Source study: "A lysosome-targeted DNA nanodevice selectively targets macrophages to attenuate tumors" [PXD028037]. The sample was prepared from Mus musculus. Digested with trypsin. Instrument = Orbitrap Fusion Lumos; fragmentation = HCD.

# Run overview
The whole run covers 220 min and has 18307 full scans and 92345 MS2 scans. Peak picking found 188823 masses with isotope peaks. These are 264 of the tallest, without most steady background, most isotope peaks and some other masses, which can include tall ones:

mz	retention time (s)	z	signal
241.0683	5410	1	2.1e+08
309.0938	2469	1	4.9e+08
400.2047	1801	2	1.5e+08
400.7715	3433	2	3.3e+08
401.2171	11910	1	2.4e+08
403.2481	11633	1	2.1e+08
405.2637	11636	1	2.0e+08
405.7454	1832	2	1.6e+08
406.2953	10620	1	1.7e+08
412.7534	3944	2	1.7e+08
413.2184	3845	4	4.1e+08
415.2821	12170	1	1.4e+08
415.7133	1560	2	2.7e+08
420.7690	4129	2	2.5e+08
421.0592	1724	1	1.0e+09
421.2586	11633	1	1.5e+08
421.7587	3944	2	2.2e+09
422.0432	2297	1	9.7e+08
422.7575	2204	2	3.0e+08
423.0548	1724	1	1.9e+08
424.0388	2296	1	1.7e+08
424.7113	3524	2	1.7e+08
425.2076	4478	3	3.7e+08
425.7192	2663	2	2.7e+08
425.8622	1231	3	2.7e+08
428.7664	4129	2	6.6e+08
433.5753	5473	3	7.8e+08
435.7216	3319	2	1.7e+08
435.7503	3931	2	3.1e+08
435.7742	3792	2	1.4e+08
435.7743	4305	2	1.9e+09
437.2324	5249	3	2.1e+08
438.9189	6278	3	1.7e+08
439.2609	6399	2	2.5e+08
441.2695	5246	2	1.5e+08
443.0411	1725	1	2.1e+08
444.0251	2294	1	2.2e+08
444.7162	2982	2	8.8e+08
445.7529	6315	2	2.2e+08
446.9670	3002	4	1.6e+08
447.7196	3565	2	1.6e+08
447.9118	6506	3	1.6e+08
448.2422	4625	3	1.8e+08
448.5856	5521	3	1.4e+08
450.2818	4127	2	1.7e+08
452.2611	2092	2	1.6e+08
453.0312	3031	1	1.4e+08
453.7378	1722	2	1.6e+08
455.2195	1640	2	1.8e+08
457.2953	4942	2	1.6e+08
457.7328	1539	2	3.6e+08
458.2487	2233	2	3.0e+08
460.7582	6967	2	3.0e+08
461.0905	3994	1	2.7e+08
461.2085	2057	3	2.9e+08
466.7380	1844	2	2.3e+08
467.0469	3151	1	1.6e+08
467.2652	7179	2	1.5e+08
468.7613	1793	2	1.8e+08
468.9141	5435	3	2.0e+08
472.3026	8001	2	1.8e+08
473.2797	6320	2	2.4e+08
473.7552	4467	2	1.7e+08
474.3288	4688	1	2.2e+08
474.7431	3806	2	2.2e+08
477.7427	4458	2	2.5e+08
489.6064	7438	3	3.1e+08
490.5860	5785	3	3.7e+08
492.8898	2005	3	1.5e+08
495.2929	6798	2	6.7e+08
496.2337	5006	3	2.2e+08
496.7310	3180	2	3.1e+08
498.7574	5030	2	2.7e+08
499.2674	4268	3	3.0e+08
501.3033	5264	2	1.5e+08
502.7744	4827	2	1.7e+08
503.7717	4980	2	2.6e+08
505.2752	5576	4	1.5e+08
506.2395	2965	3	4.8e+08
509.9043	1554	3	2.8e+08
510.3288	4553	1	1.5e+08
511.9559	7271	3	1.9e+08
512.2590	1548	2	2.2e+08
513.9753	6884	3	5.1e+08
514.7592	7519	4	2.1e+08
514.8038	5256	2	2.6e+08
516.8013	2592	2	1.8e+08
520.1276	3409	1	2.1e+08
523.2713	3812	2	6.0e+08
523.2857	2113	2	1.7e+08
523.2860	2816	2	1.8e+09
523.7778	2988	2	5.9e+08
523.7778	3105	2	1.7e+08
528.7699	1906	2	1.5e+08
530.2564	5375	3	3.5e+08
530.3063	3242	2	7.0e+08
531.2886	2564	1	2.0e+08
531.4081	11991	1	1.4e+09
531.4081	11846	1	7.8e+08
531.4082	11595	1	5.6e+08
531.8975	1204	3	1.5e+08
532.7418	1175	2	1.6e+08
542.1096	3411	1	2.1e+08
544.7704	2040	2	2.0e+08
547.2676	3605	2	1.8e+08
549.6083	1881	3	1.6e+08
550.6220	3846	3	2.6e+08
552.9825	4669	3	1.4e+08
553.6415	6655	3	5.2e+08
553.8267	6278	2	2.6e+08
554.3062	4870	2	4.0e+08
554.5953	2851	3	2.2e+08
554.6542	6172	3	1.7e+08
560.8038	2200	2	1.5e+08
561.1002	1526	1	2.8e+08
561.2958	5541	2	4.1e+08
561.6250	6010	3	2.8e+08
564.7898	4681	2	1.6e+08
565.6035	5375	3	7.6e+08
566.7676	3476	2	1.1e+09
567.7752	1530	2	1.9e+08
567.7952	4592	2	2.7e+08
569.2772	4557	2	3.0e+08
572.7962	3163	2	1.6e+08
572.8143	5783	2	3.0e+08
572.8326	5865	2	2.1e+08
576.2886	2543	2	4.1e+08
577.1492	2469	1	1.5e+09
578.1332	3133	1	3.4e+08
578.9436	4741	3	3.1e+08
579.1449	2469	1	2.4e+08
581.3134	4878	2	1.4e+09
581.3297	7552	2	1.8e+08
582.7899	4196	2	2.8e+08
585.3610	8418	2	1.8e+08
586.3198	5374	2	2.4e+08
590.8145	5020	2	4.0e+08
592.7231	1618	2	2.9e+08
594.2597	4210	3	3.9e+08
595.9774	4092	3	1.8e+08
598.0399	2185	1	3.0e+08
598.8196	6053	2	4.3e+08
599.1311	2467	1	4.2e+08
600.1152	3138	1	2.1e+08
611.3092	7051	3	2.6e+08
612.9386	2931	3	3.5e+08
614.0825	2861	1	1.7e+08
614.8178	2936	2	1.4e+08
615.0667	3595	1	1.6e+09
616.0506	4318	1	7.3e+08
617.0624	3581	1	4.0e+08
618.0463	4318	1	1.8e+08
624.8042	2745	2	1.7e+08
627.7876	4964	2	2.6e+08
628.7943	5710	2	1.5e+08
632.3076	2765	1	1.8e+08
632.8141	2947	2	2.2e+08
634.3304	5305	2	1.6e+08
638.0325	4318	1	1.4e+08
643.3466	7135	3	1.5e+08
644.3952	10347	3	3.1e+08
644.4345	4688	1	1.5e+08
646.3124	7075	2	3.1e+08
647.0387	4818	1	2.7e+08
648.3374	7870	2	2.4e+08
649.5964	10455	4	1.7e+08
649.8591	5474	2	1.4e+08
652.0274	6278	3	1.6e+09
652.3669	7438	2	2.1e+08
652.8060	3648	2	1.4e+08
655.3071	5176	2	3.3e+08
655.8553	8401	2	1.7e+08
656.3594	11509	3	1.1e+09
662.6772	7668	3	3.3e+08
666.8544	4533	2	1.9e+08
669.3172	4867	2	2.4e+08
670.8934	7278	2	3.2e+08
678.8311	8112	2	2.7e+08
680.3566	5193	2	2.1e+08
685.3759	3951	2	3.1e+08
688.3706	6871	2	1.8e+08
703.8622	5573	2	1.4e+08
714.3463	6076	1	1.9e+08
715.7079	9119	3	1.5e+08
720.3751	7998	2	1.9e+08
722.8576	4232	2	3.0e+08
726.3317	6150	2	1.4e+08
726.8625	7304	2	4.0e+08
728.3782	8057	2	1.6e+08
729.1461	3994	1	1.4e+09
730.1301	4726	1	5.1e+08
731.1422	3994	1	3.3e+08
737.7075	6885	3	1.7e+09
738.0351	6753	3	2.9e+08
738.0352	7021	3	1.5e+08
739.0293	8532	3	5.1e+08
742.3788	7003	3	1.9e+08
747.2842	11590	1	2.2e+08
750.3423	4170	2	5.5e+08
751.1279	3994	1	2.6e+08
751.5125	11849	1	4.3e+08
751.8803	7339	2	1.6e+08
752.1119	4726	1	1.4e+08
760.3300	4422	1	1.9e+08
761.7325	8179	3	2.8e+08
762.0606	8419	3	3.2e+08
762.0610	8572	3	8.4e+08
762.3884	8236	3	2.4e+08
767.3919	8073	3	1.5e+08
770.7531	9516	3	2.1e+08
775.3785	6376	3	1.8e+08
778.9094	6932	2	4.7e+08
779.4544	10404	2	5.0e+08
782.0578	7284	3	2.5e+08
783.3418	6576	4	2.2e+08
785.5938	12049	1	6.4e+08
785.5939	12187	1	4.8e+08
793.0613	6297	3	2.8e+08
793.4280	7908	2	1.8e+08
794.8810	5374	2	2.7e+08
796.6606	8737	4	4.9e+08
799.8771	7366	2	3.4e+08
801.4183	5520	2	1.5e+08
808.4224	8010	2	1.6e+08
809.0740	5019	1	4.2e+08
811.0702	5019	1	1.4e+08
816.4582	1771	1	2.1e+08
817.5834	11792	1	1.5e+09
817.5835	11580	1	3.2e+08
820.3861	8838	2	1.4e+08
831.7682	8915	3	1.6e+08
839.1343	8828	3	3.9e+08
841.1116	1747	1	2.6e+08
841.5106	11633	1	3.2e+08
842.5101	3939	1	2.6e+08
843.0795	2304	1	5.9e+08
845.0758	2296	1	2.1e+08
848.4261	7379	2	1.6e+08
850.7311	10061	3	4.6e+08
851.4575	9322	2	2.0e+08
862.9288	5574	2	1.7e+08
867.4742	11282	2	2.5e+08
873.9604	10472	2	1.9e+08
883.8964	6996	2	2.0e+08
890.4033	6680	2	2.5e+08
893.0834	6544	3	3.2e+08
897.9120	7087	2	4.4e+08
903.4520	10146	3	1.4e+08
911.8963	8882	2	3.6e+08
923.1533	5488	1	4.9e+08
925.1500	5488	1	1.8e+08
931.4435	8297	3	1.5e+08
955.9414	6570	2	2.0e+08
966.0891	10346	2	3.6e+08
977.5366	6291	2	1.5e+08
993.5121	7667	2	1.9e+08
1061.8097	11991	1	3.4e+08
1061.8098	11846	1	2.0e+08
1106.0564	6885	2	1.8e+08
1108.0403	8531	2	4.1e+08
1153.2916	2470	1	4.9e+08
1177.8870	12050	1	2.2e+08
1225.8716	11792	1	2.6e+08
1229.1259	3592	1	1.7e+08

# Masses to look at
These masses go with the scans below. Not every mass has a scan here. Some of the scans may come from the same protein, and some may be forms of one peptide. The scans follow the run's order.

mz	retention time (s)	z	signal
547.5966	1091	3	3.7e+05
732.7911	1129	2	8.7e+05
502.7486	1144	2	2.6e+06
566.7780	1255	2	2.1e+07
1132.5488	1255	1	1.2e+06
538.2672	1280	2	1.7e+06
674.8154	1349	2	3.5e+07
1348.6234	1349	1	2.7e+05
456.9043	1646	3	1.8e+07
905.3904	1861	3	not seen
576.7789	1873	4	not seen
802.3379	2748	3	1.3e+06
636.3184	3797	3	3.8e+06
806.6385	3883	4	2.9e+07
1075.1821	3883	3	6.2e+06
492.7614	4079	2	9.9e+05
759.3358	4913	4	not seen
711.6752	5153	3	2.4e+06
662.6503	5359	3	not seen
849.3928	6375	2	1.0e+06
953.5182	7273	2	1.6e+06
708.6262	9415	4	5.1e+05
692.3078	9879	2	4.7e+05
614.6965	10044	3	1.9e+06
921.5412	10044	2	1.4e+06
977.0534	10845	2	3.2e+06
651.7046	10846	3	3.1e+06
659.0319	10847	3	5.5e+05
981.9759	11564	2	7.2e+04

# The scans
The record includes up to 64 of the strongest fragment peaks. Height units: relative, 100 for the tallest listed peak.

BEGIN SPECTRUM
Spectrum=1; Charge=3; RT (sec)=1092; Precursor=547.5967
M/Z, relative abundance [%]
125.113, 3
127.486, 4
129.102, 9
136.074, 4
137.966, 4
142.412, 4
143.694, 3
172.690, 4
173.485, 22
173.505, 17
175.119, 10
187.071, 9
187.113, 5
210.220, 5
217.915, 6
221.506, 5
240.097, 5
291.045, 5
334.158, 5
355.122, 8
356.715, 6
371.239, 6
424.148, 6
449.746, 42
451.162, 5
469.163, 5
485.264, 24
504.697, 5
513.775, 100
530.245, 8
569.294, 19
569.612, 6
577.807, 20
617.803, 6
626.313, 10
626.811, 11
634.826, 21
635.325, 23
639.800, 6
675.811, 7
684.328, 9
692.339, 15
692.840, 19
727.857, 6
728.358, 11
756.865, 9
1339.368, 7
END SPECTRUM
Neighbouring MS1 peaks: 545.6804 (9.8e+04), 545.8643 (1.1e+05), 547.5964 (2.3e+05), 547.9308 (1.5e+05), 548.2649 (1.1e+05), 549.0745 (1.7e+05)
Assigned peaks:
175.119	y1
187.071	b2
240.097	b3-H2O
355.122	b4-H2O
356.715	y6^2
371.239	y3
449.746	y8^2
469.163	b5-H2O
485.264	y9^2
513.775	y10^2
569.294	y11-NH3^2
577.807	y11^2
626.313	y12-NH3^2
626.811	y12-NH3^2 isotope
634.826	y12^2
635.325	y12^2 isotope
692.339	y13^2
692.840	y13^2 isotope
727.857	y14^2
What it could be:
1. EGADNQGAGEQGRPVR	high

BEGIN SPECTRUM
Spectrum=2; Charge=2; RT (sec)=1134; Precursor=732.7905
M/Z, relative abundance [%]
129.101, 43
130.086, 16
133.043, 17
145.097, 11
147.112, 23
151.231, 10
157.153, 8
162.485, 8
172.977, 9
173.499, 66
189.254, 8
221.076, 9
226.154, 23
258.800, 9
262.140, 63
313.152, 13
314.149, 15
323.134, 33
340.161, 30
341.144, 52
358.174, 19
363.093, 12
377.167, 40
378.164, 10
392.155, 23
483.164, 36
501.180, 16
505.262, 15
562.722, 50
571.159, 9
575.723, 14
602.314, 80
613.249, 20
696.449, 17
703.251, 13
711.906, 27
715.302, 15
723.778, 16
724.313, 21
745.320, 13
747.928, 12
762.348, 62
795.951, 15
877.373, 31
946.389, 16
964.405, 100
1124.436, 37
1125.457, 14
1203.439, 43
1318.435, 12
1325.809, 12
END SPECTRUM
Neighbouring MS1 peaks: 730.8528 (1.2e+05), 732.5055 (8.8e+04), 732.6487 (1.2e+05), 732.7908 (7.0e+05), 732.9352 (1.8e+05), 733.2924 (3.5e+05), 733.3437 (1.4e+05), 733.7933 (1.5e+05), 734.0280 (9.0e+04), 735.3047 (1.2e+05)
Assigned peaks:
129.101	y1-H2O
130.086	y1-NH3
133.043	imm C(cam)
147.112	y1
226.154	internal PK
262.140	y2
313.152	a4
323.134	b4-H2O
341.144	b4
377.167	y3
483.164	b5-H2O
501.180	b5
505.262	y4
562.722	y9^2
602.314	y5
613.249	y10^2
723.778	p-H2O^2
745.320	y6-NH3
762.348	y6
877.373	y7
946.389	y8-H2O
964.405	y8
1124.436	y9
1203.439	b11
What it could be:
1. (pyro)-QGATC(cam)SDC(cam)PKDDK	high

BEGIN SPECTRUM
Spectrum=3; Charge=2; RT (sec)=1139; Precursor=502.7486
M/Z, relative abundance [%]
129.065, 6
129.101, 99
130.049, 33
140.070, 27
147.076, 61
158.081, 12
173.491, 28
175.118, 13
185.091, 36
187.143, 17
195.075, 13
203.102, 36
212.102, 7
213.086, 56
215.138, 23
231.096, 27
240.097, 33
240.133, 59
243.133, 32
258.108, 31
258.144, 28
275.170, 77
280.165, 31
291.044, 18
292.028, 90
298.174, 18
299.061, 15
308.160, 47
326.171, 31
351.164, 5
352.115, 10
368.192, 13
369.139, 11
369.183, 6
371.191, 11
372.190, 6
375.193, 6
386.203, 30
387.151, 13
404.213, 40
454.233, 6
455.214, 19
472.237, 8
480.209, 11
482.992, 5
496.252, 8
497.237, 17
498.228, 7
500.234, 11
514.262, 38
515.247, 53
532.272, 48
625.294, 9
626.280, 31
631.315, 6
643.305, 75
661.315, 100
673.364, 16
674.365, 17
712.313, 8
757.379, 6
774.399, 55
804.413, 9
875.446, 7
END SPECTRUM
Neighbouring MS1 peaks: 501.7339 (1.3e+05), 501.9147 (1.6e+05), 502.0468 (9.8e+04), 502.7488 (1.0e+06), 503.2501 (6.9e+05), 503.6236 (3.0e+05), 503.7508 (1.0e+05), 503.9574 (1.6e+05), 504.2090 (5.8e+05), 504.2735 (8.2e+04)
Assigned peaks:
129.065	y1-H2O
130.049	y1-NH3
147.076	y1
187.143	internal TI-CO
203.102	a2
213.086	b2-H2O
215.138	internal TI
231.096	b2
240.097	internal EQ-H2O
243.133	internal IE
258.108	internal EQ
258.144	y2-NH3
275.170	y2
326.171	b3-H2O
369.139	internal EQE-H2O
371.191	internal IEQ
386.203	y3-H2O
387.151	internal EQE
404.213	y3
455.214	b4-H2O
472.237	internal TIEQ
500.234	internal IEQE
514.262	y4-H2O
515.247	y4-NH3
532.272	y4
643.305	y5-H2O
661.315	y5
712.313	b6-H2O
757.379	y6-NH3
774.399	y6
875.446	y7
What it could be:
1. ETIEQEKQ	high

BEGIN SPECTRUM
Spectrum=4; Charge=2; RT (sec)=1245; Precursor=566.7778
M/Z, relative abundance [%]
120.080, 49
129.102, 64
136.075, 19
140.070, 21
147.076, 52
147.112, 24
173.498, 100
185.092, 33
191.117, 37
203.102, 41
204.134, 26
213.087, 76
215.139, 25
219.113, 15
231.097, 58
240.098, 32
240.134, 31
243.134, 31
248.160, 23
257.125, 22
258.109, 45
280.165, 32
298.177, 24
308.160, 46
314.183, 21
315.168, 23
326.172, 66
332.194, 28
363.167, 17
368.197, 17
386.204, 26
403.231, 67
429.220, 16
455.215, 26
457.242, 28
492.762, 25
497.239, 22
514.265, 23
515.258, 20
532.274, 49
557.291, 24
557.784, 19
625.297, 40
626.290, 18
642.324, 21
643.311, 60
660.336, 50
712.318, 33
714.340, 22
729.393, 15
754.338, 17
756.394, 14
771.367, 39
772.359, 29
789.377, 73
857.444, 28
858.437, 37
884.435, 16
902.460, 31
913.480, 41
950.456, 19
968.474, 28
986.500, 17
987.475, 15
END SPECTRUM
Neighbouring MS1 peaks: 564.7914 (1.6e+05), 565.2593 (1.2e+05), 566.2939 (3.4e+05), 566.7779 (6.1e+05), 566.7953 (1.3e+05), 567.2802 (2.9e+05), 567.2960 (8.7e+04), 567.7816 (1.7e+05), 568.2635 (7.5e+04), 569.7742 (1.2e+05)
Relative to scan 3, this peptide measures about 128.06 Da heavier. Shared peaks include scan 3's b2. Moved by the same mass: that scan's y2 to 403.231 (y4 here), y3 to 532.274 (y5 here), y4 to 660.336 (y6 here), y5 to 789.377 (y7 here), y6 to 902.460 (y8 here).
Assigned peaks:
147.076	y2
203.102	a2
213.087	b2-H2O
215.139	internal TI
231.097	b2
243.134	internal IE
257.125	y3-H2O
258.109	y3-NH3
326.172	b3-H2O
386.204	y4-NH3
403.231	y4
455.215	b4-H2O
457.242	internal EKQA
514.265	y5-H2O
532.274	y5
642.324	y6-H2O
643.311	y6-NH3
660.336	y6
712.318	b6-H2O
771.367	y7-H2O
772.359	y7-NH3
789.377	y7
884.435	y8-H2O
902.460	y8
968.474	b8-H2O
What it could be:
1. ETIEQEKQAG	high

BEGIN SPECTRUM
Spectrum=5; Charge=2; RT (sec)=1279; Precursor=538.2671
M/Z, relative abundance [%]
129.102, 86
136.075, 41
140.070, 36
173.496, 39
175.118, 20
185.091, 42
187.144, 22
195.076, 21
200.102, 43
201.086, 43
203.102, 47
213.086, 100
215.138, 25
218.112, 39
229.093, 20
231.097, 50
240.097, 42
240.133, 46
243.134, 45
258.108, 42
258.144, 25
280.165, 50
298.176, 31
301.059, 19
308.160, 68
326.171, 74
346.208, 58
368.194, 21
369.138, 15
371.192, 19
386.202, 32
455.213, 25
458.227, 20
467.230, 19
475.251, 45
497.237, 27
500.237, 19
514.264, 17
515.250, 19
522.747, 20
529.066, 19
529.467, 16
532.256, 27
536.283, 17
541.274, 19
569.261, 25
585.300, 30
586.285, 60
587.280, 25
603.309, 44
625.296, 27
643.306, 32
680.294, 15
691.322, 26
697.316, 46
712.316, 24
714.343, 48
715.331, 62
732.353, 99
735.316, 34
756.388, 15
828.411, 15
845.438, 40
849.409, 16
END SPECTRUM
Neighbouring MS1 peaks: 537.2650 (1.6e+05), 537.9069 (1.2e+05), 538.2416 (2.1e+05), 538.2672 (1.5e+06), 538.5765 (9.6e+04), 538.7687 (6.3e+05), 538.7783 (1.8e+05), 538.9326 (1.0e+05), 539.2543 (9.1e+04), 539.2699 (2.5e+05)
Compared with scan 4, the neutral mass is about 57.02 Da lighter. Shared peaks include that scan's b2. Moved by the same mass: that scan's y4 to 346.208 (y3 here), y5 to 475.251 (y4 here), y6 to 603.309 (y5 here), y7 to 732.353 (y6 here), y8 to 845.438 (y7 here).
Assigned peaks:
187.144	internal TI-CO
200.102	y2-H2O
201.086	y2-NH3
203.102	a2
213.086	b2-H2O
215.138	internal TI
218.112	y2
231.097	b2
240.097	internal EQ-H2O
240.133	internal EK-H2O
243.134	internal IE
258.108	internal EQ
258.144	internal EK
326.171	b3-H2O
346.208	y3
368.194	internal QEK-H2O
371.192	internal IEQ
386.202	internal QEK
455.213	b4-H2O
458.227	y4-NH3
475.251	y4
500.237	internal IEQE
514.264	internal QEKQ
585.300	y5-H2O
586.285	y5-NH3
603.309	y5
712.316	b6-H2O
714.343	y6-H2O
715.331	y6-NH3
732.353	y6
828.411	y7-NH3
845.438	y7
What it could be:
1. ETIEQEKQA	high

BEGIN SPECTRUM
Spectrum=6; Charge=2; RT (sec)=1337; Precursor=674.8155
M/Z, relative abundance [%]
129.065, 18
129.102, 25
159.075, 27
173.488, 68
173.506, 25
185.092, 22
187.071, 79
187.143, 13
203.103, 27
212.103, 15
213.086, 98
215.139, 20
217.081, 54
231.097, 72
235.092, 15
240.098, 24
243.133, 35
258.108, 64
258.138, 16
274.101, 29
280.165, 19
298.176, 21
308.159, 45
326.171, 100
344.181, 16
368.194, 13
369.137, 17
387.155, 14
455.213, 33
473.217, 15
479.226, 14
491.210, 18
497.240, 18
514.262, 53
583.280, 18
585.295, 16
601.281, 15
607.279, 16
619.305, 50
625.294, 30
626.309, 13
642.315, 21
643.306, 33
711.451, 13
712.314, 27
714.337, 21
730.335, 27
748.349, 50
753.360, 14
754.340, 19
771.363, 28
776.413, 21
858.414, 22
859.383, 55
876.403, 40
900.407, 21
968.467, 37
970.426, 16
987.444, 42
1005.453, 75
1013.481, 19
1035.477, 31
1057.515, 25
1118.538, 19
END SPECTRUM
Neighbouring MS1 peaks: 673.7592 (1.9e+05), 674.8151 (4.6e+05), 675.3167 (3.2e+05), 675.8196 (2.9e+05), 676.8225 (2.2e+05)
Compared with scan 4, this peptide measures about 216.08 Da heavier. Shared peaks include that scan's b2. Shifted by that mass: that scan's y4 to 619.305 (y6 here), y5 to 748.349 (y7 here), y6 to 876.403 (y8 here), y7 to 1005.453 (y9 here), y8 to 1118.538 (y10 here).
Assigned peaks:
129.065	internal AG
159.075	internal GE-CO
187.071	internal GE
187.143	internal TI-CO
203.103	a2
213.086	b2-H2O
215.139	internal TI
217.081	y2-H2O
231.097	b2
235.092	y2
240.098	internal EQ-H2O
243.133	internal IE
258.108	internal EQ
274.101	y3-H2O
326.171	b3-H2O
344.181	b3
455.213	b4-H2O
491.210	y5
514.262	internal QEKQ
601.281	b5
619.305	y6
712.314	b6-H2O
748.349	y7
858.414	b7
859.383	y8-NH3
876.403	y8
968.467	b8-H2O
987.444	y9-H2O
1005.453	y9
1057.515	b9
1118.538	y10
What it could be:
1. ETIEQEKQAGES	high

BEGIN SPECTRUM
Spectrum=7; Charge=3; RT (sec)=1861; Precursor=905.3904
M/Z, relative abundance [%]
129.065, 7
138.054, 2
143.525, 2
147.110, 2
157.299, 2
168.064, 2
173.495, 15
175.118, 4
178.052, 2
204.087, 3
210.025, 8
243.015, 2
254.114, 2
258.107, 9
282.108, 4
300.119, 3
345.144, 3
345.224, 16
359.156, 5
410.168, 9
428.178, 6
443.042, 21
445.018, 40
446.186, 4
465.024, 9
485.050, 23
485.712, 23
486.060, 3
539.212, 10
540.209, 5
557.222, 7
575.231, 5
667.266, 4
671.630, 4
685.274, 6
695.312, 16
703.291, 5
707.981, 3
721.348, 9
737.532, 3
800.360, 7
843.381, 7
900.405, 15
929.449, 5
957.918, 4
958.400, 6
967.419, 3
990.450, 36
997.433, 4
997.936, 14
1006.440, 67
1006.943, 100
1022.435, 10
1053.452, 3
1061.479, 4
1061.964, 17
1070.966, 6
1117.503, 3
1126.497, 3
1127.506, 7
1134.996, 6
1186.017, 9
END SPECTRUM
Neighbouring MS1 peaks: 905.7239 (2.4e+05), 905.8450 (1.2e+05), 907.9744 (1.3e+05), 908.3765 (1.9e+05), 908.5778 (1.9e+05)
Assigned peaks:
129.065	b2
175.118	y1
258.107	b3
345.144	b4
345.224	y3
359.156	internal TEQ
428.178	b5-H2O
446.186	b5
557.222	b6-H2O
575.231	b6
685.274	b7-H2O
703.291	b7
721.348	y7
843.381	y16^2
900.405	y17^2
957.918	y18^2
990.450	y10
997.433	y19-H2O^2
997.936	y19-NH3^2
1006.440	y19^2
1006.943	y19^2 isotope
1061.479	y20-H2O^2
1061.964	y20-NH3^2
1126.497	y21-NH3^2
1127.506	y11
1134.996	y21^2
What it could be:
1. GAESTEQPDNSNQTQHPGDSSSDGLR	high

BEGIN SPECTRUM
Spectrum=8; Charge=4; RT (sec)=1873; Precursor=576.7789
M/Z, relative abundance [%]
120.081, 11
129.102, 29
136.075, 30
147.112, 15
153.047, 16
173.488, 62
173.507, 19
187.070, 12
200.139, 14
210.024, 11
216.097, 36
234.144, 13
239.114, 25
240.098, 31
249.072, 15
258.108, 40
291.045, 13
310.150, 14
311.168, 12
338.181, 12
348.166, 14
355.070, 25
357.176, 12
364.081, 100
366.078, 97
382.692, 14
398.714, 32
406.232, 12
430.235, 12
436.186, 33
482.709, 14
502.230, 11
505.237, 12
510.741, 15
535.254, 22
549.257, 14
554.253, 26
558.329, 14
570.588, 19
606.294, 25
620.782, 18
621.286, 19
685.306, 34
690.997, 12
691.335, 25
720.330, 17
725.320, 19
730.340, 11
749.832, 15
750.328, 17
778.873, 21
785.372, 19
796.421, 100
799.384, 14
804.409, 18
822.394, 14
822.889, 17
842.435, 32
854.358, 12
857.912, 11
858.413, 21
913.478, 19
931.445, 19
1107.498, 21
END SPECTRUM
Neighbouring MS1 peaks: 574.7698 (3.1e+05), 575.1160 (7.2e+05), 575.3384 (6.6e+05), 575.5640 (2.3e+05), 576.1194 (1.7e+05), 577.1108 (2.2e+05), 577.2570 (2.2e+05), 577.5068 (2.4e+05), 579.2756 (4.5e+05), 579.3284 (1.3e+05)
Assigned peaks:
120.081	imm F
129.102	y1-H2O
147.112	y1
216.097	b2
234.144	y2
382.692	y7^2
549.257	y5
554.253	y10^2
621.286	y17^3
690.997	b19^3
691.335	b19^3 isotope
730.340	y13^2
778.873	y14^2
822.394	y15^2
822.889	y15^2 isotope
857.912	y16^2
858.413	y16^2 isotope
931.445	y17^2
1107.498	y10
What it could be:
1. SQQVFASPSKHPMDSKGEESK	high

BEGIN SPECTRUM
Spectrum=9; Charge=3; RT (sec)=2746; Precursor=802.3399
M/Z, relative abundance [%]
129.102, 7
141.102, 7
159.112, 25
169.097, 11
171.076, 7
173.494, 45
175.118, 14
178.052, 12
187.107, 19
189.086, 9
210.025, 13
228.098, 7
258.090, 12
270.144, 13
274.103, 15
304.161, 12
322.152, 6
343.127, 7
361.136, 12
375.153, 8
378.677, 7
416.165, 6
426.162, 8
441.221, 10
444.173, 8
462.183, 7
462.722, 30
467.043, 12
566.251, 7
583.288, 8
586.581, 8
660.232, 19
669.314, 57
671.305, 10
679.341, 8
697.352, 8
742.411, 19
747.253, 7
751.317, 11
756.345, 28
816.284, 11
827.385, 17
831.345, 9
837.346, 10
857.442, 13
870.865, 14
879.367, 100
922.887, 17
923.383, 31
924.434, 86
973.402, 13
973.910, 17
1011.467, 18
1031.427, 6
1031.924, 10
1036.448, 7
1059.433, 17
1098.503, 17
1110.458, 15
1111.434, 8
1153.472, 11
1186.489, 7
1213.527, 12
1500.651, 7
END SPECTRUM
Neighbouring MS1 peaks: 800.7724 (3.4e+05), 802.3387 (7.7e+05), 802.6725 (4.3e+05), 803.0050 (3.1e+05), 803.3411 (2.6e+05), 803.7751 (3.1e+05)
Assigned peaks:
159.112	a2
169.097	b2-H2O
171.076	internal ST-H2O
175.118	y1
187.107	b2
189.086	internal ST
258.090	internal PC(cam)
270.144	b3-H2O
274.103	internal TGD
304.161	y2
361.136	internal STGD
375.153	internal TGDT
378.677	y6^2
441.221	y3
462.722	y8^2
660.232	internal PC(cam)GTED
669.314	y5
756.345	y6
827.385	y7
879.367	y16^2
922.887	y17^2
923.383	y17^2 isotope
924.434	y8
973.402	y18^2
973.910	y18^2 isotope
1011.467	y9
1059.433	y20^2
1098.503	y10
1153.472	y22^2
1213.527	y11
1500.651	y14
What it could be:
1. VSTGDTSPC(cam)GTEDSSPASPMHER	high

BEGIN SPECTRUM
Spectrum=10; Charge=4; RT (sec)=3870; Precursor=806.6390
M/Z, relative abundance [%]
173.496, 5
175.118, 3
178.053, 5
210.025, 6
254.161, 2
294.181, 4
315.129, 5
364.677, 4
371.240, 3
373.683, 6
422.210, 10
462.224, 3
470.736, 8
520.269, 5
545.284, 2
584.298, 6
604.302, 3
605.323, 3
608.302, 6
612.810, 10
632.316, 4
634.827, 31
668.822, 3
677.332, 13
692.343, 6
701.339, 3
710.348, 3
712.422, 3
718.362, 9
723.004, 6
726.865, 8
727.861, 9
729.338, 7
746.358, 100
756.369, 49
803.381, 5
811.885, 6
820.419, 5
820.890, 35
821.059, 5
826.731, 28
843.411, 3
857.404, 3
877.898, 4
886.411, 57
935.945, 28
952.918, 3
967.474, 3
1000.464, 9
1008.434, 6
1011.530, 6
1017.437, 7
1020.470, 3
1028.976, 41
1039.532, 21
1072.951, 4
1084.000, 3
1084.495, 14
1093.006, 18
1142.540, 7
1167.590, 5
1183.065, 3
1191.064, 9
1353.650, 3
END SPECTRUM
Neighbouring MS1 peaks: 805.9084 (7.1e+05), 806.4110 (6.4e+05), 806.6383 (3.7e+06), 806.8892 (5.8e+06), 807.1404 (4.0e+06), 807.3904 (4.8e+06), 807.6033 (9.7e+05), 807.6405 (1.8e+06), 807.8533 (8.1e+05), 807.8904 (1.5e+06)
Compared with scan 1, this peptide measures about 1582.76 Da heavier. Shared peaks include that scan's y1, y3, y12^2, y13^2 and y14^2.
Assigned peaks:
175.118	y1
254.161	b2
294.181	internal PPV
315.129	internal QGE
364.677	b6-H2O^2
371.240	y3
373.683	b6^2
422.210	b7^2
462.224	b8-NH3^2
470.736	b8^2
520.269	b9^2
545.284	b4
584.298	b10^2
604.302	b11-NH3^2
608.302	internal PPVQGE
612.810	b11^2
632.316	b5
634.827	y12^2
668.822	b12-NH3^2
677.332	b12^2
692.343	y13^2
712.422	y6
718.362	a6
726.865	b13^2
727.861	y14^2
729.338	b6-NH3
746.358	b6
756.369	y15^2
811.885	y16-H2O^2
820.890	y16^2
826.731	y24^3
843.411	b7
877.898	y17-NH3^2
886.411	y17^2
935.945	y18^2
1000.464	y19^2
1020.470	y20-NH3^2
1028.976	y20^2
1039.532	b9
1084.000	y21-H2O^2
1084.495	y21-NH3^2
1093.006	y21^2
1142.540	y22^2
1167.590	b10
1191.064	y23^2
1353.650	b12
What it could be:
1. RPQYSNPPVQGEVMEGADNQGAGEQGRPVR	high

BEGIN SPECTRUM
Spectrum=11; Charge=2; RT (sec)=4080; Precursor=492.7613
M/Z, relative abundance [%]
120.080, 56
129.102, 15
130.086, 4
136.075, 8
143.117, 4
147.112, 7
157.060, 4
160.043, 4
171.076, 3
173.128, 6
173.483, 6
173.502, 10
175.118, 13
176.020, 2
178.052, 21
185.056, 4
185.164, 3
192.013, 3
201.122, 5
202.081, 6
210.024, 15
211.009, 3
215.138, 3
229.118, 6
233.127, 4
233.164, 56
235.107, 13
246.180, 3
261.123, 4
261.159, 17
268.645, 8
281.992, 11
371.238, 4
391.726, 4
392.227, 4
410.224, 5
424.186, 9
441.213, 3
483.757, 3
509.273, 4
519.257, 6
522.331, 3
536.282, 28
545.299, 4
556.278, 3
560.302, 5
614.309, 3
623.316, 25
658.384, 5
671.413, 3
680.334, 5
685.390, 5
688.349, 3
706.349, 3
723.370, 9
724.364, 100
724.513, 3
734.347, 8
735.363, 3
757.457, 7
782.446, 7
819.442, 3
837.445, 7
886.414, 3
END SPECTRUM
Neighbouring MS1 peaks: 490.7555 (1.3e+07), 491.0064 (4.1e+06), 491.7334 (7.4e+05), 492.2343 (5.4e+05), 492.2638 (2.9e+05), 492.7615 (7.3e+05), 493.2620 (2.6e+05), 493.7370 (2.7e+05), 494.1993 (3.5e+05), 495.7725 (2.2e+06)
Assigned peaks:
120.080	imm F
136.075	imm Y
175.118	y1
215.138	internal LT
233.164	a2
261.159	b2
268.645	y4^2
410.224	y7-H2O^2
483.757	p-H2O^2
519.257	y4-NH3
536.282	y4
623.316	y5
706.349	y6-H2O
724.364	y6
819.442	y7-H2O
837.445	y7
What it could be:
1. FLTSPTYR	high

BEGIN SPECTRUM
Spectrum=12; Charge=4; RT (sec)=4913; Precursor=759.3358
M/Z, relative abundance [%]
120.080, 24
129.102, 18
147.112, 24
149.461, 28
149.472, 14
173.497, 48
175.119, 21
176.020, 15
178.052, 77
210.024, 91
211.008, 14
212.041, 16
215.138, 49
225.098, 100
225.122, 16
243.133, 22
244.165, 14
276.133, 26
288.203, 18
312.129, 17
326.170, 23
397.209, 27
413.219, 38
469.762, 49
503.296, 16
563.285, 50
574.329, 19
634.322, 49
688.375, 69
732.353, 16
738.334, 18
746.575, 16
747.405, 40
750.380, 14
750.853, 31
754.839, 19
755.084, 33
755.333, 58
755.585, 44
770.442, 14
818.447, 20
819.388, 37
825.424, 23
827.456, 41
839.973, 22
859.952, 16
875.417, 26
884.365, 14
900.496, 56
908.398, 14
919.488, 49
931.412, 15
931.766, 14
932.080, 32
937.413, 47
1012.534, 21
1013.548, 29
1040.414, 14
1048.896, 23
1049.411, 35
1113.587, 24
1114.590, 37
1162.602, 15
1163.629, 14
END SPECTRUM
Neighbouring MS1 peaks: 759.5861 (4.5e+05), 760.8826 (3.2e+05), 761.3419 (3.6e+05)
Assigned peaks:
120.080	imm F
175.119	y1
225.098	b2
288.203	y2
312.129	b3
413.219	y7^2
469.762	y8^2
503.296	y4
574.329	y5
688.375	y6
754.839	p-H2O^4
755.084	p-NH3^4
755.333	p-NH3^4 isotope
755.585	p-NH3^4 2nd isotope
825.424	y7
908.398	y24^3
937.413	y25^3
1048.896	b19^2
What it could be:
1. SHSANDSEEFFREDDSGADLHNATNLR	fairly high
Likely interfering peptide: GAFQTGQGPLDAQVK [z=2] - y1 147.112, b3 276.133, y7 770.442, y8 827.456, y10 1012.534, y11 1113.587

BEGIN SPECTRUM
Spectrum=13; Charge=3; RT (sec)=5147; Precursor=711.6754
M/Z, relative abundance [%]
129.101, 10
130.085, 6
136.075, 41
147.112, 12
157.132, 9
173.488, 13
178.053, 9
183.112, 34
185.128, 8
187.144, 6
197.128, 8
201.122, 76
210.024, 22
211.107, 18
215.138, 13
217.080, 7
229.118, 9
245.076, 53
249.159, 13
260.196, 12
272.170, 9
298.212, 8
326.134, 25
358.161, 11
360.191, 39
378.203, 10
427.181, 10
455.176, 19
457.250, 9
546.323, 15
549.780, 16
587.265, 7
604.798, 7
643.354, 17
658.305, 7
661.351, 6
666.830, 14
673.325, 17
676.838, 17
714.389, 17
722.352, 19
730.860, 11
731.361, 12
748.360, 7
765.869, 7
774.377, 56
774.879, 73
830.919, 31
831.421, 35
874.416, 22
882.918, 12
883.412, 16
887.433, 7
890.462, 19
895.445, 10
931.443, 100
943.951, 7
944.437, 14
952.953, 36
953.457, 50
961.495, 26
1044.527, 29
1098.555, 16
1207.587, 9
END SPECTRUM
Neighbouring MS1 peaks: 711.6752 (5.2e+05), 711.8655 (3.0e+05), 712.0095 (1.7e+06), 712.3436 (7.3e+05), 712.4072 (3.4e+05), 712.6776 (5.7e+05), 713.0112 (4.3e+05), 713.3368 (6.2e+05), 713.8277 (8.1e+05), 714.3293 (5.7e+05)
Assigned peaks:
129.101	y1-H2O
130.085	y1-NH3
147.112	y1
201.122	a2
211.107	b2-H2O
229.118	b2
260.196	y2
326.134	b3-H2O
358.161	internal DEL
455.176	b4-H2O
546.323	y5
549.780	y10^2
661.351	y6
666.830	y12^2
722.352	y13-NH3^2
730.860	y13^2
731.361	y13^2 isotope
765.869	y14-NH3^2
774.377	y14^2
774.879	y14^2 isotope
830.919	y15^2
831.421	y15^2 isotope
890.462	y8
895.445	y16^2
943.951	y17-H2O^2
944.437	y17-NH3^2
952.953	y17^2
953.457	y17^2 isotope
961.495	y9
1098.555	y10
What it could be:
1. EVDELSQSFHATQDSAQLK	high

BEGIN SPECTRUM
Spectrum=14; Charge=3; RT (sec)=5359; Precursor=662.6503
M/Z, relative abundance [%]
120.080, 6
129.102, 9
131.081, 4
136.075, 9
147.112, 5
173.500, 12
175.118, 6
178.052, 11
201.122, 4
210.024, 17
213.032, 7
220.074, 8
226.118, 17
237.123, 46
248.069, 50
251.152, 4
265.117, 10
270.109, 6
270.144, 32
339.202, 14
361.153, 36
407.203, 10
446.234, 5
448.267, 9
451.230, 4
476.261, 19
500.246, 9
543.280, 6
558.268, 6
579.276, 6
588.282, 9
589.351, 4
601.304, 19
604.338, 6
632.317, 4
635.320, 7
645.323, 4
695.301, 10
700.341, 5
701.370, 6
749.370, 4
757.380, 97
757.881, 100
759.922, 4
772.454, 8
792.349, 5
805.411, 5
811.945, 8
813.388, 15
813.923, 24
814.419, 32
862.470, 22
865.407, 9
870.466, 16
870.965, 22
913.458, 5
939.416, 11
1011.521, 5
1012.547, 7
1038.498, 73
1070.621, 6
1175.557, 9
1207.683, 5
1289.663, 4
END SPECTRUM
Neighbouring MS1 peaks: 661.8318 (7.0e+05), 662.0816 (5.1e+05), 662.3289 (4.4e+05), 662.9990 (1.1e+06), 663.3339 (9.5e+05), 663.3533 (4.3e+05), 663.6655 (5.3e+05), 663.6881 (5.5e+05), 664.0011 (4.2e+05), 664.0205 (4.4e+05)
Assigned peaks:
120.080	imm F
175.118	y1
226.118	y3^2
451.230	y3
558.268	b4
695.301	y5
865.407	y7
What it could be:
1. KWENPPPSNAGLEDFER	fairly high
Likely interfering peptide: SC(cam)LLPQLHPQPDSGPQGR [z=3] - b2 248.069, b3 361.153, y6 601.304, y8 813.388, y10 1038.498, y11 1175.557

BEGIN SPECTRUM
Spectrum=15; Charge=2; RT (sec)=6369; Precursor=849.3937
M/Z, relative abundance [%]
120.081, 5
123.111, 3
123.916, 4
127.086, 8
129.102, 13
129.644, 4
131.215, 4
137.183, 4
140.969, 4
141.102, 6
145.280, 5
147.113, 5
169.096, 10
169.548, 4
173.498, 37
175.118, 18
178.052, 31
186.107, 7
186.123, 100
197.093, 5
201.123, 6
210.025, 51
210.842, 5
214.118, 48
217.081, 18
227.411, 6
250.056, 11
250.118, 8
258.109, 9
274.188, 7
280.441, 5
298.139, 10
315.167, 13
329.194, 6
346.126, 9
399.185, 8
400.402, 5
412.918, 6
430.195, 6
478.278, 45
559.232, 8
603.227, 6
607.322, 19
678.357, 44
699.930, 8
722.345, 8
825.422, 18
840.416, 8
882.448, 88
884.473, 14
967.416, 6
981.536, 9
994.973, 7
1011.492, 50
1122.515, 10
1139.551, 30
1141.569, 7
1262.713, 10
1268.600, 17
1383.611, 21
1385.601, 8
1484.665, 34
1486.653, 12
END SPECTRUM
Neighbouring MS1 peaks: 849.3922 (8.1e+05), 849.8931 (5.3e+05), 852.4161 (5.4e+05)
Assigned peaks:
120.081	imm F
175.118	y1
186.123	a2
197.093	b2-NH3
201.123	internal VT
214.118	b2
217.081	internal TD
258.109	internal EQ
274.188	y2
298.139	b3-NH3
315.167	b3
346.126	internal TDE
430.195	b4
478.278	y4
559.232	b5
607.322	y5
678.357	y6
825.422	y7
882.448	y8
1011.492	y9
1122.515	y10-NH3
1139.551	y10
1268.600	y11
1383.611	y12
1484.665	y13
What it could be:
1. NVTDEQEGFAEGFVR	high

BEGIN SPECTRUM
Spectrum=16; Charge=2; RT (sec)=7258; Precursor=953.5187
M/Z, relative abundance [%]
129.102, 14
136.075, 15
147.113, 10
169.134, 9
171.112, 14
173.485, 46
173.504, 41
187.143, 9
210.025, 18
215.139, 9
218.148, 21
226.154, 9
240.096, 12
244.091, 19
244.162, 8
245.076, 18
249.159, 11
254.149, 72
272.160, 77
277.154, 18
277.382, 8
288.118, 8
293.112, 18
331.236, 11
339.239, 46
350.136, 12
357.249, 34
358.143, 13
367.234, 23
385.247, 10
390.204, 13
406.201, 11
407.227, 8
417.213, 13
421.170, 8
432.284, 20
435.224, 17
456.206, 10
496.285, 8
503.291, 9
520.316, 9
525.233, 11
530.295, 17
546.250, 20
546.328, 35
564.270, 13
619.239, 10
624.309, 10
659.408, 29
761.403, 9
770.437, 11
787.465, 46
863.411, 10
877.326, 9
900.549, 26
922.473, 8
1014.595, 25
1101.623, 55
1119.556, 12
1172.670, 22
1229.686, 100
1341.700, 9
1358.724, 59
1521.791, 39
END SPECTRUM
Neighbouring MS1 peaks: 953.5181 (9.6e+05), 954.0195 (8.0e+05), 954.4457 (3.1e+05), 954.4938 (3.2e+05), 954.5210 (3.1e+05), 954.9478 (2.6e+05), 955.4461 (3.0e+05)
Assigned peaks:
129.102	y1-H2O
136.075	imm Y
147.113	y1
171.112	b2
187.143	internal TI-CO
215.139	internal TI
218.148	y2
244.162	a3
249.159	internal IY-CO
254.149	b3-H2O
272.160	b3
277.154	internal IY
293.112	internal YE
331.236	y3
350.136	internal YEG
357.249	a4
367.234	b4-H2O
385.247	b4
421.170	internal YEGA
432.284	y4
435.224	internal GTIY
530.295	b5-H2O
546.328	y5
659.408	y6
761.403	y14^2
770.437	y7-NH3
787.465	y7
900.549	y8
1014.595	y9
1101.623	y10
1119.556	b11
1172.670	y11
1229.686	y12
1341.700	y13-NH3
1358.724	y13
1521.791	y14
What it could be:
1. IGTIYEGASNIQLNTIAK	high

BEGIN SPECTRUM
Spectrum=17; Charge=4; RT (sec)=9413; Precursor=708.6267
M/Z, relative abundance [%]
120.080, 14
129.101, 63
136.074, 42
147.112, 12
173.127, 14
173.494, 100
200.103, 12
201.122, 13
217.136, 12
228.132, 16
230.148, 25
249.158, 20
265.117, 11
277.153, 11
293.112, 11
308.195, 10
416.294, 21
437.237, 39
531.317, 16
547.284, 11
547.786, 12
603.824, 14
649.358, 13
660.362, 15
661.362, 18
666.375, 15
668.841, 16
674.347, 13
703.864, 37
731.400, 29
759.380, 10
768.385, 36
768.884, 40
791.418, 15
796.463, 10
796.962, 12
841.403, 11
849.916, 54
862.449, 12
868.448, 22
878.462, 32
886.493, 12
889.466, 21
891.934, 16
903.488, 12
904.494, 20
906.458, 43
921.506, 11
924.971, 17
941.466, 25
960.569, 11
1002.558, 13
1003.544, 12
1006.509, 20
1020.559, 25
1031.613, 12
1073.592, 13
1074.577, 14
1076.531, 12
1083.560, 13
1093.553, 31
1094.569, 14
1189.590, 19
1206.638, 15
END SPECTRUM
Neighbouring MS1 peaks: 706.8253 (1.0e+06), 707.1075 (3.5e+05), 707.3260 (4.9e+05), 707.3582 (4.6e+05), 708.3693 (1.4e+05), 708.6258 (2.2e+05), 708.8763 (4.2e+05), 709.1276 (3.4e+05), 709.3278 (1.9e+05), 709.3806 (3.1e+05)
Assigned peaks:
120.080	imm F
129.101	y1-H2O
136.074	imm Y
147.112	y1
173.127	internal TV-CO
201.122	internal TV
230.148	b2
249.158	internal LY-CO
265.117	internal YE-CO
277.153	internal LY
293.112	internal YE
308.195	internal PPL
416.294	y3
437.237	internal PPLE
531.317	y4
547.284	y9^2
547.786	y9^2 isotope
603.824	y10^2
649.358	b6-NH3
660.362	y5
666.375	b6
703.864	y12^2
731.400	y6
759.380	y13-H2O^2
768.385	y13^2
768.884	y13^2 isotope
841.403	y14-NH3^2
849.916	y14^2
878.462	y7
903.488	b9-H2O
906.458	y15^2
921.506	b9
1002.558	b10-H2O
1003.544	b10-NH3
1006.509	y17^2
1020.559	b10
1076.531	y9-NH3
1083.560	y19^2
1093.553	y9
1189.590	y10-NH3
1206.638	y10
What it could be:
1. TKPPLEPGTVLYEAELSQFAEDIRK	high

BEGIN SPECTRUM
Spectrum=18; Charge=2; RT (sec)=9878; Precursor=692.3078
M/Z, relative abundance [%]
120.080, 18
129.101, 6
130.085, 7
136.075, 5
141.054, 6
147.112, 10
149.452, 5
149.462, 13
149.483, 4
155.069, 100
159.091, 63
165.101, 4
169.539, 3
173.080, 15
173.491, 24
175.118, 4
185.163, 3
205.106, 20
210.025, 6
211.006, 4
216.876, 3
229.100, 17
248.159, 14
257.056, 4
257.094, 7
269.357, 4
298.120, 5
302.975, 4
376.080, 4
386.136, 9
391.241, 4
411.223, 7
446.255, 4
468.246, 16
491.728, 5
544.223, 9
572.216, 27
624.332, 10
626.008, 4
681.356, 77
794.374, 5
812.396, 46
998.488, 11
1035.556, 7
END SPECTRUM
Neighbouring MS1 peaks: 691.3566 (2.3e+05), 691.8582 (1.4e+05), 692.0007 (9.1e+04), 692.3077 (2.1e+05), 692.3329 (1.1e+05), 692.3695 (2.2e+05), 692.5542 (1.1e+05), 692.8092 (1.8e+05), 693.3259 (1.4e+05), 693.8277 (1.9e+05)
Assigned peaks:
129.101	y1-H2O
130.085	y1-NH3
136.075	imm Y
147.112	y1
159.091	imm W
229.100	a2
248.159	y2
257.094	b2
386.136	b3
411.223	y3
468.246	y4
544.223	a4
572.216	b4
624.332	y6
681.356	y7
794.374	y8-H2O
812.396	y8
998.488	y9
What it could be:
1. C(pyrocam)IEWMGGVGYTK	medium

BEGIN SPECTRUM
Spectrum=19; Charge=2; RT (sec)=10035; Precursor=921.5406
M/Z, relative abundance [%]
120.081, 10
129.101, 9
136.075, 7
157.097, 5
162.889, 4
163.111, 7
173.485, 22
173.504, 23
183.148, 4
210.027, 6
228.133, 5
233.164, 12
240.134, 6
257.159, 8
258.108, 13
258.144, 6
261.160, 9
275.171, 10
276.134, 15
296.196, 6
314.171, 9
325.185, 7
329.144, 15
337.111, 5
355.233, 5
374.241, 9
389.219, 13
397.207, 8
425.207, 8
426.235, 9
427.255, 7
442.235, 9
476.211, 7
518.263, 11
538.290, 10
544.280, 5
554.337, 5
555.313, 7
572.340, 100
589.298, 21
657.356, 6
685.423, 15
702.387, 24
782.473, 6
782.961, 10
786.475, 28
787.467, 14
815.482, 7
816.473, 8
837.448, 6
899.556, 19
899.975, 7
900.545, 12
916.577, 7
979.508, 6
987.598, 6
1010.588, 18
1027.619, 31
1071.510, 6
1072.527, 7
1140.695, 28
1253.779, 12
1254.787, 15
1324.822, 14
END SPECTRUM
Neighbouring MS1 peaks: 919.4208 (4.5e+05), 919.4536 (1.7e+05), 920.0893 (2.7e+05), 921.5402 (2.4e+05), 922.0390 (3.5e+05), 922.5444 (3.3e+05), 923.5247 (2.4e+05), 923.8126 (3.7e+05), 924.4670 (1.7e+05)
Assigned peaks:
120.081	imm F
129.101	y1-H2O
228.133	internal VQ
233.164	a2
257.159	y2-H2O
258.108	internal QE
258.144	y2-NH3
261.160	b2
275.171	y2
276.134	internal FQ
314.171	internal EAL
329.144	internal QEA
355.233	internal LIQ
374.241	y3
389.219	b3
426.235	internal PTVQ
427.255	internal EALI
476.211	internal FQEA
518.263	b4
554.337	y5-H2O
555.313	y5-NH3
572.340	y5
589.298	b5
685.423	y6
702.387	b6
782.473	y14-H2O^2
782.961	y14-NH3^2
786.475	y7
787.467	a7
815.482	b7
899.556	y8
1010.588	y9-NH3
1027.619	y9
1140.695	y10
1253.779	y11
1254.787	y11 isotope
1324.822	y12
What it could be:
1. IFQEALIQITLPTVQK	high

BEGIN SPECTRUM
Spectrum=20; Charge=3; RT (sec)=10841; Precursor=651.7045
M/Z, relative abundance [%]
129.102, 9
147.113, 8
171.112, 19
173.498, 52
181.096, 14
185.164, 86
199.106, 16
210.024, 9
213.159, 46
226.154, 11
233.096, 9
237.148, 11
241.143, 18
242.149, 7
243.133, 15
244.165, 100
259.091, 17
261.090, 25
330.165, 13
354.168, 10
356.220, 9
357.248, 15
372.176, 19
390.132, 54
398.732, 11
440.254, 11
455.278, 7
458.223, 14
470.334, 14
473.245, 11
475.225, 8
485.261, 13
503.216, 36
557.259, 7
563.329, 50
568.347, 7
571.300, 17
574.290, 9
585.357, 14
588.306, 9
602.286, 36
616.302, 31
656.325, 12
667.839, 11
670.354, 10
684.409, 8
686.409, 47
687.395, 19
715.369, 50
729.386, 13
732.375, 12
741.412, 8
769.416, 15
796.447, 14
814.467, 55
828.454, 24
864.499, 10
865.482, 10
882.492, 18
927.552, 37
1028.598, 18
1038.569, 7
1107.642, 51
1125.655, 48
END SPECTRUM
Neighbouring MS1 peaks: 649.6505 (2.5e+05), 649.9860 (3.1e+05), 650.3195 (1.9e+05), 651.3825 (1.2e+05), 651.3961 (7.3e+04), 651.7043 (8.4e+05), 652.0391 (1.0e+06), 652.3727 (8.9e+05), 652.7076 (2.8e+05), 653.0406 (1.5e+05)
Assigned peaks:
129.102	y1-H2O
147.113	y1
171.112	internal PT-CO
181.096	internal PT-H2O
185.164	a2
199.106	internal PT
213.159	b2
226.154	y2-H2O
233.096	internal ME-CO
242.149	internal LQ
243.133	internal EL
244.165	y2
259.091	internal EE
261.090	internal ME
330.165	internal TDL
354.168	internal EEL-H2O
356.220	internal ELL
357.248	y3
372.176	internal EEL
390.132	internal MEE
398.732	y7-H2O^2
440.254	internal PTLQ
455.278	y8-H2O^2
458.223	internal LQTD
470.334	y4
473.245	b4
485.261	internal EELL
503.216	internal MEEL
563.329	y10^2
574.290	a5
585.357	y5
602.286	b5
656.325	internal PTLQTD
686.409	y6
715.369	b6
814.467	y7
828.454	b7
927.552	y8
1028.598	y9
1107.642	y10-H2O
1125.655	y10
What it could be:
1. LVMEELLPTLQTDLLPK	high

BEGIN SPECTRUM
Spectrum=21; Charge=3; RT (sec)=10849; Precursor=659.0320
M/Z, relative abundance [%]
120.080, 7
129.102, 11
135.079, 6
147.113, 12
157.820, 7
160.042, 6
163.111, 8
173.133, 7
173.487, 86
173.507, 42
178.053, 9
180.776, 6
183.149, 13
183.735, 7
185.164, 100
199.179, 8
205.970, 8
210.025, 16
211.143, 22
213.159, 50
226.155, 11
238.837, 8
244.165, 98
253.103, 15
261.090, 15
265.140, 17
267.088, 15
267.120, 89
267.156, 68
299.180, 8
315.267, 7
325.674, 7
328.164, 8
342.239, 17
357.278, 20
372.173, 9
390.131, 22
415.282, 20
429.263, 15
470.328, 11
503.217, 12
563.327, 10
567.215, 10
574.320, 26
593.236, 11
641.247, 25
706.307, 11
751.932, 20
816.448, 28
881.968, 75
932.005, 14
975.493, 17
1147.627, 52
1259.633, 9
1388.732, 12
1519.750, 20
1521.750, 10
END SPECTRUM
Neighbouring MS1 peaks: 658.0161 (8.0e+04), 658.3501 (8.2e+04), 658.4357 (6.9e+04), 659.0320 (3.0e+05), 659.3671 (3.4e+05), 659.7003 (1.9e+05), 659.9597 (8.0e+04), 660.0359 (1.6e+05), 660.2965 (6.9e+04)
Assigned peaks:
129.102	y1-H2O
147.113	y1
185.164	a2
213.159	b2
226.155	y2-H2O
244.165	y2
372.173	internal EEL
390.131	internal MEE
470.328	y4
503.217	internal MEEL
574.320	y10^2
751.932	y13^2
816.448	y14^2
881.968	y15^2
1147.627	y10
What it could be:
1. LVMEELLPTLQTDLLPK with a sodium ion in place of a proton (+21.982 Da) (unlocalised)	low

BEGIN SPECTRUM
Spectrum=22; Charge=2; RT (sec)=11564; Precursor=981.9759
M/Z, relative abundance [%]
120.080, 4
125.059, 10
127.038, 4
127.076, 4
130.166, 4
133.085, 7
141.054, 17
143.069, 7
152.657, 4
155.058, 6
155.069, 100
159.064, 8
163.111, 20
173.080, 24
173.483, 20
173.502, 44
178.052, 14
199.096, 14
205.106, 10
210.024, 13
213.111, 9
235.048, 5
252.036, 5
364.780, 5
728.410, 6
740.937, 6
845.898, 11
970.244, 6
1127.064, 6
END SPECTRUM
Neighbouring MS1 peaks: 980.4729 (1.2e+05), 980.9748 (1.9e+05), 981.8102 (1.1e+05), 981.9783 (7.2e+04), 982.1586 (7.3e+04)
Assigned peaks: none made
What it could be: none found

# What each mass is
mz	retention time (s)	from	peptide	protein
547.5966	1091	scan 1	EGADNQGAGEQGRPVR	Ybx1
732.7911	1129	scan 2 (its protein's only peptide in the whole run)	(pyro)-QGATC(cam)SDC(cam)PKDDK	Glipr1 (rests on one peptide)
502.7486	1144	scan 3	ETIEQEKQ	Tmsb4x
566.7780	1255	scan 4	ETIEQEKQAG	Tmsb4x
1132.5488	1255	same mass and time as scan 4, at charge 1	ETIEQEKQAG	Tmsb4x
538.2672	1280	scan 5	ETIEQEKQA	Tmsb4x
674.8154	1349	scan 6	ETIEQEKQAGES	Tmsb4x
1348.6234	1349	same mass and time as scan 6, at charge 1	ETIEQEKQAGES	Tmsb4x
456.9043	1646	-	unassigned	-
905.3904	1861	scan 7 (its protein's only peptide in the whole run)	GAESTEQPDNSNQTQHPGDSSSDGLR	Herpud1 (rests on one peptide)
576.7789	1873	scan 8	SQQVFASPSKHPMDSKGEESK	RIKEN cDNA 5031439G07 gene (B1APX2)
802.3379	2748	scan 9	VSTGDTSPC(cam)GTEDSSPASPMHER	RIKEN cDNA 5031439G07 gene (B1APX2)
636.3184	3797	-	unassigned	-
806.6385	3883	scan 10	RPQYSNPPVQGEVMEGADNQGAGEQGRPVR	Ybx1
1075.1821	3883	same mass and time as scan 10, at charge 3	RPQYSNPPVQGEVMEGADNQGAGEQGRPVR	Ybx1
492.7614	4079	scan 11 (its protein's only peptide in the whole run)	FLTSPTYR	Rgs19 (rests on one peptide)
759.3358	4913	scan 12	SHSANDSEEFFREDDSGADLHNATNLR	RIKEN cDNA 5031439G07 gene (B1APX2)
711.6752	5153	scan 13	EVDELSQSFHATQDSAQLK	Niban1
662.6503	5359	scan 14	KWENPPPSNAGLEDFER	Prkacb
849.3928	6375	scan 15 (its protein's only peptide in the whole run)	NVTDEQEGFAEGFVR	Jun (rests on one peptide)
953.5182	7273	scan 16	IGTIYEGASNIQLNTIAK	Acadsb
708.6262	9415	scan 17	TKPPLEPGTVLYEAELSQFAEDIRK	Niban1
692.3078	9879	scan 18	C(pyrocam)IEWMGGVGYTK (uncertain)	Acadsb, if the peptide is right
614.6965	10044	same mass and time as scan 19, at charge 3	IFQEALIQITLPTVQK	Niban1
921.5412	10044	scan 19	IFQEALIQITLPTVQK	Niban1
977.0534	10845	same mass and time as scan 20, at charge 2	LVMEELLPTLQTDLLPK	Niban1
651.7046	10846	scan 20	LVMEELLPTLQTDLLPK	Niban1
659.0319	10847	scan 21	LVMEELLPTLQTDLLPK plus a sodium ion in place of a proton (+21.982 Da), site not determined (only a guess)	Niban1, if the peptide is right
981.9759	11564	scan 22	unassigned	-

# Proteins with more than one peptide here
- Scans 1 and 10: 2 peptides of Y-box-binding protein 1 (Ybx1, P62960). These scans cover residues 203-232 of its 322 residues.
- Scans 3, 4, 5 and 6: 4 peptides of Thymosin beta-4 (Tmsb4x, P20065). These scans cover residues 39-50 of its 50 residues.
- Scans 8, 9 and 12: 3 peptides of RIKEN cDNA 5031439G07 gene (5031439G07Rik, B1APX2). These scans cover residues 181-201, 305-327 and 365-391 of its 447 residues.
- Scans 13, 17, 19 and 20: 4 peptides of Protein Niban 1 (Niban1, Q3UW53). These scans cover residues 61-85, 243-259, 371-389 and 494-509 of its 926 residues. Scan 21 may belong here too.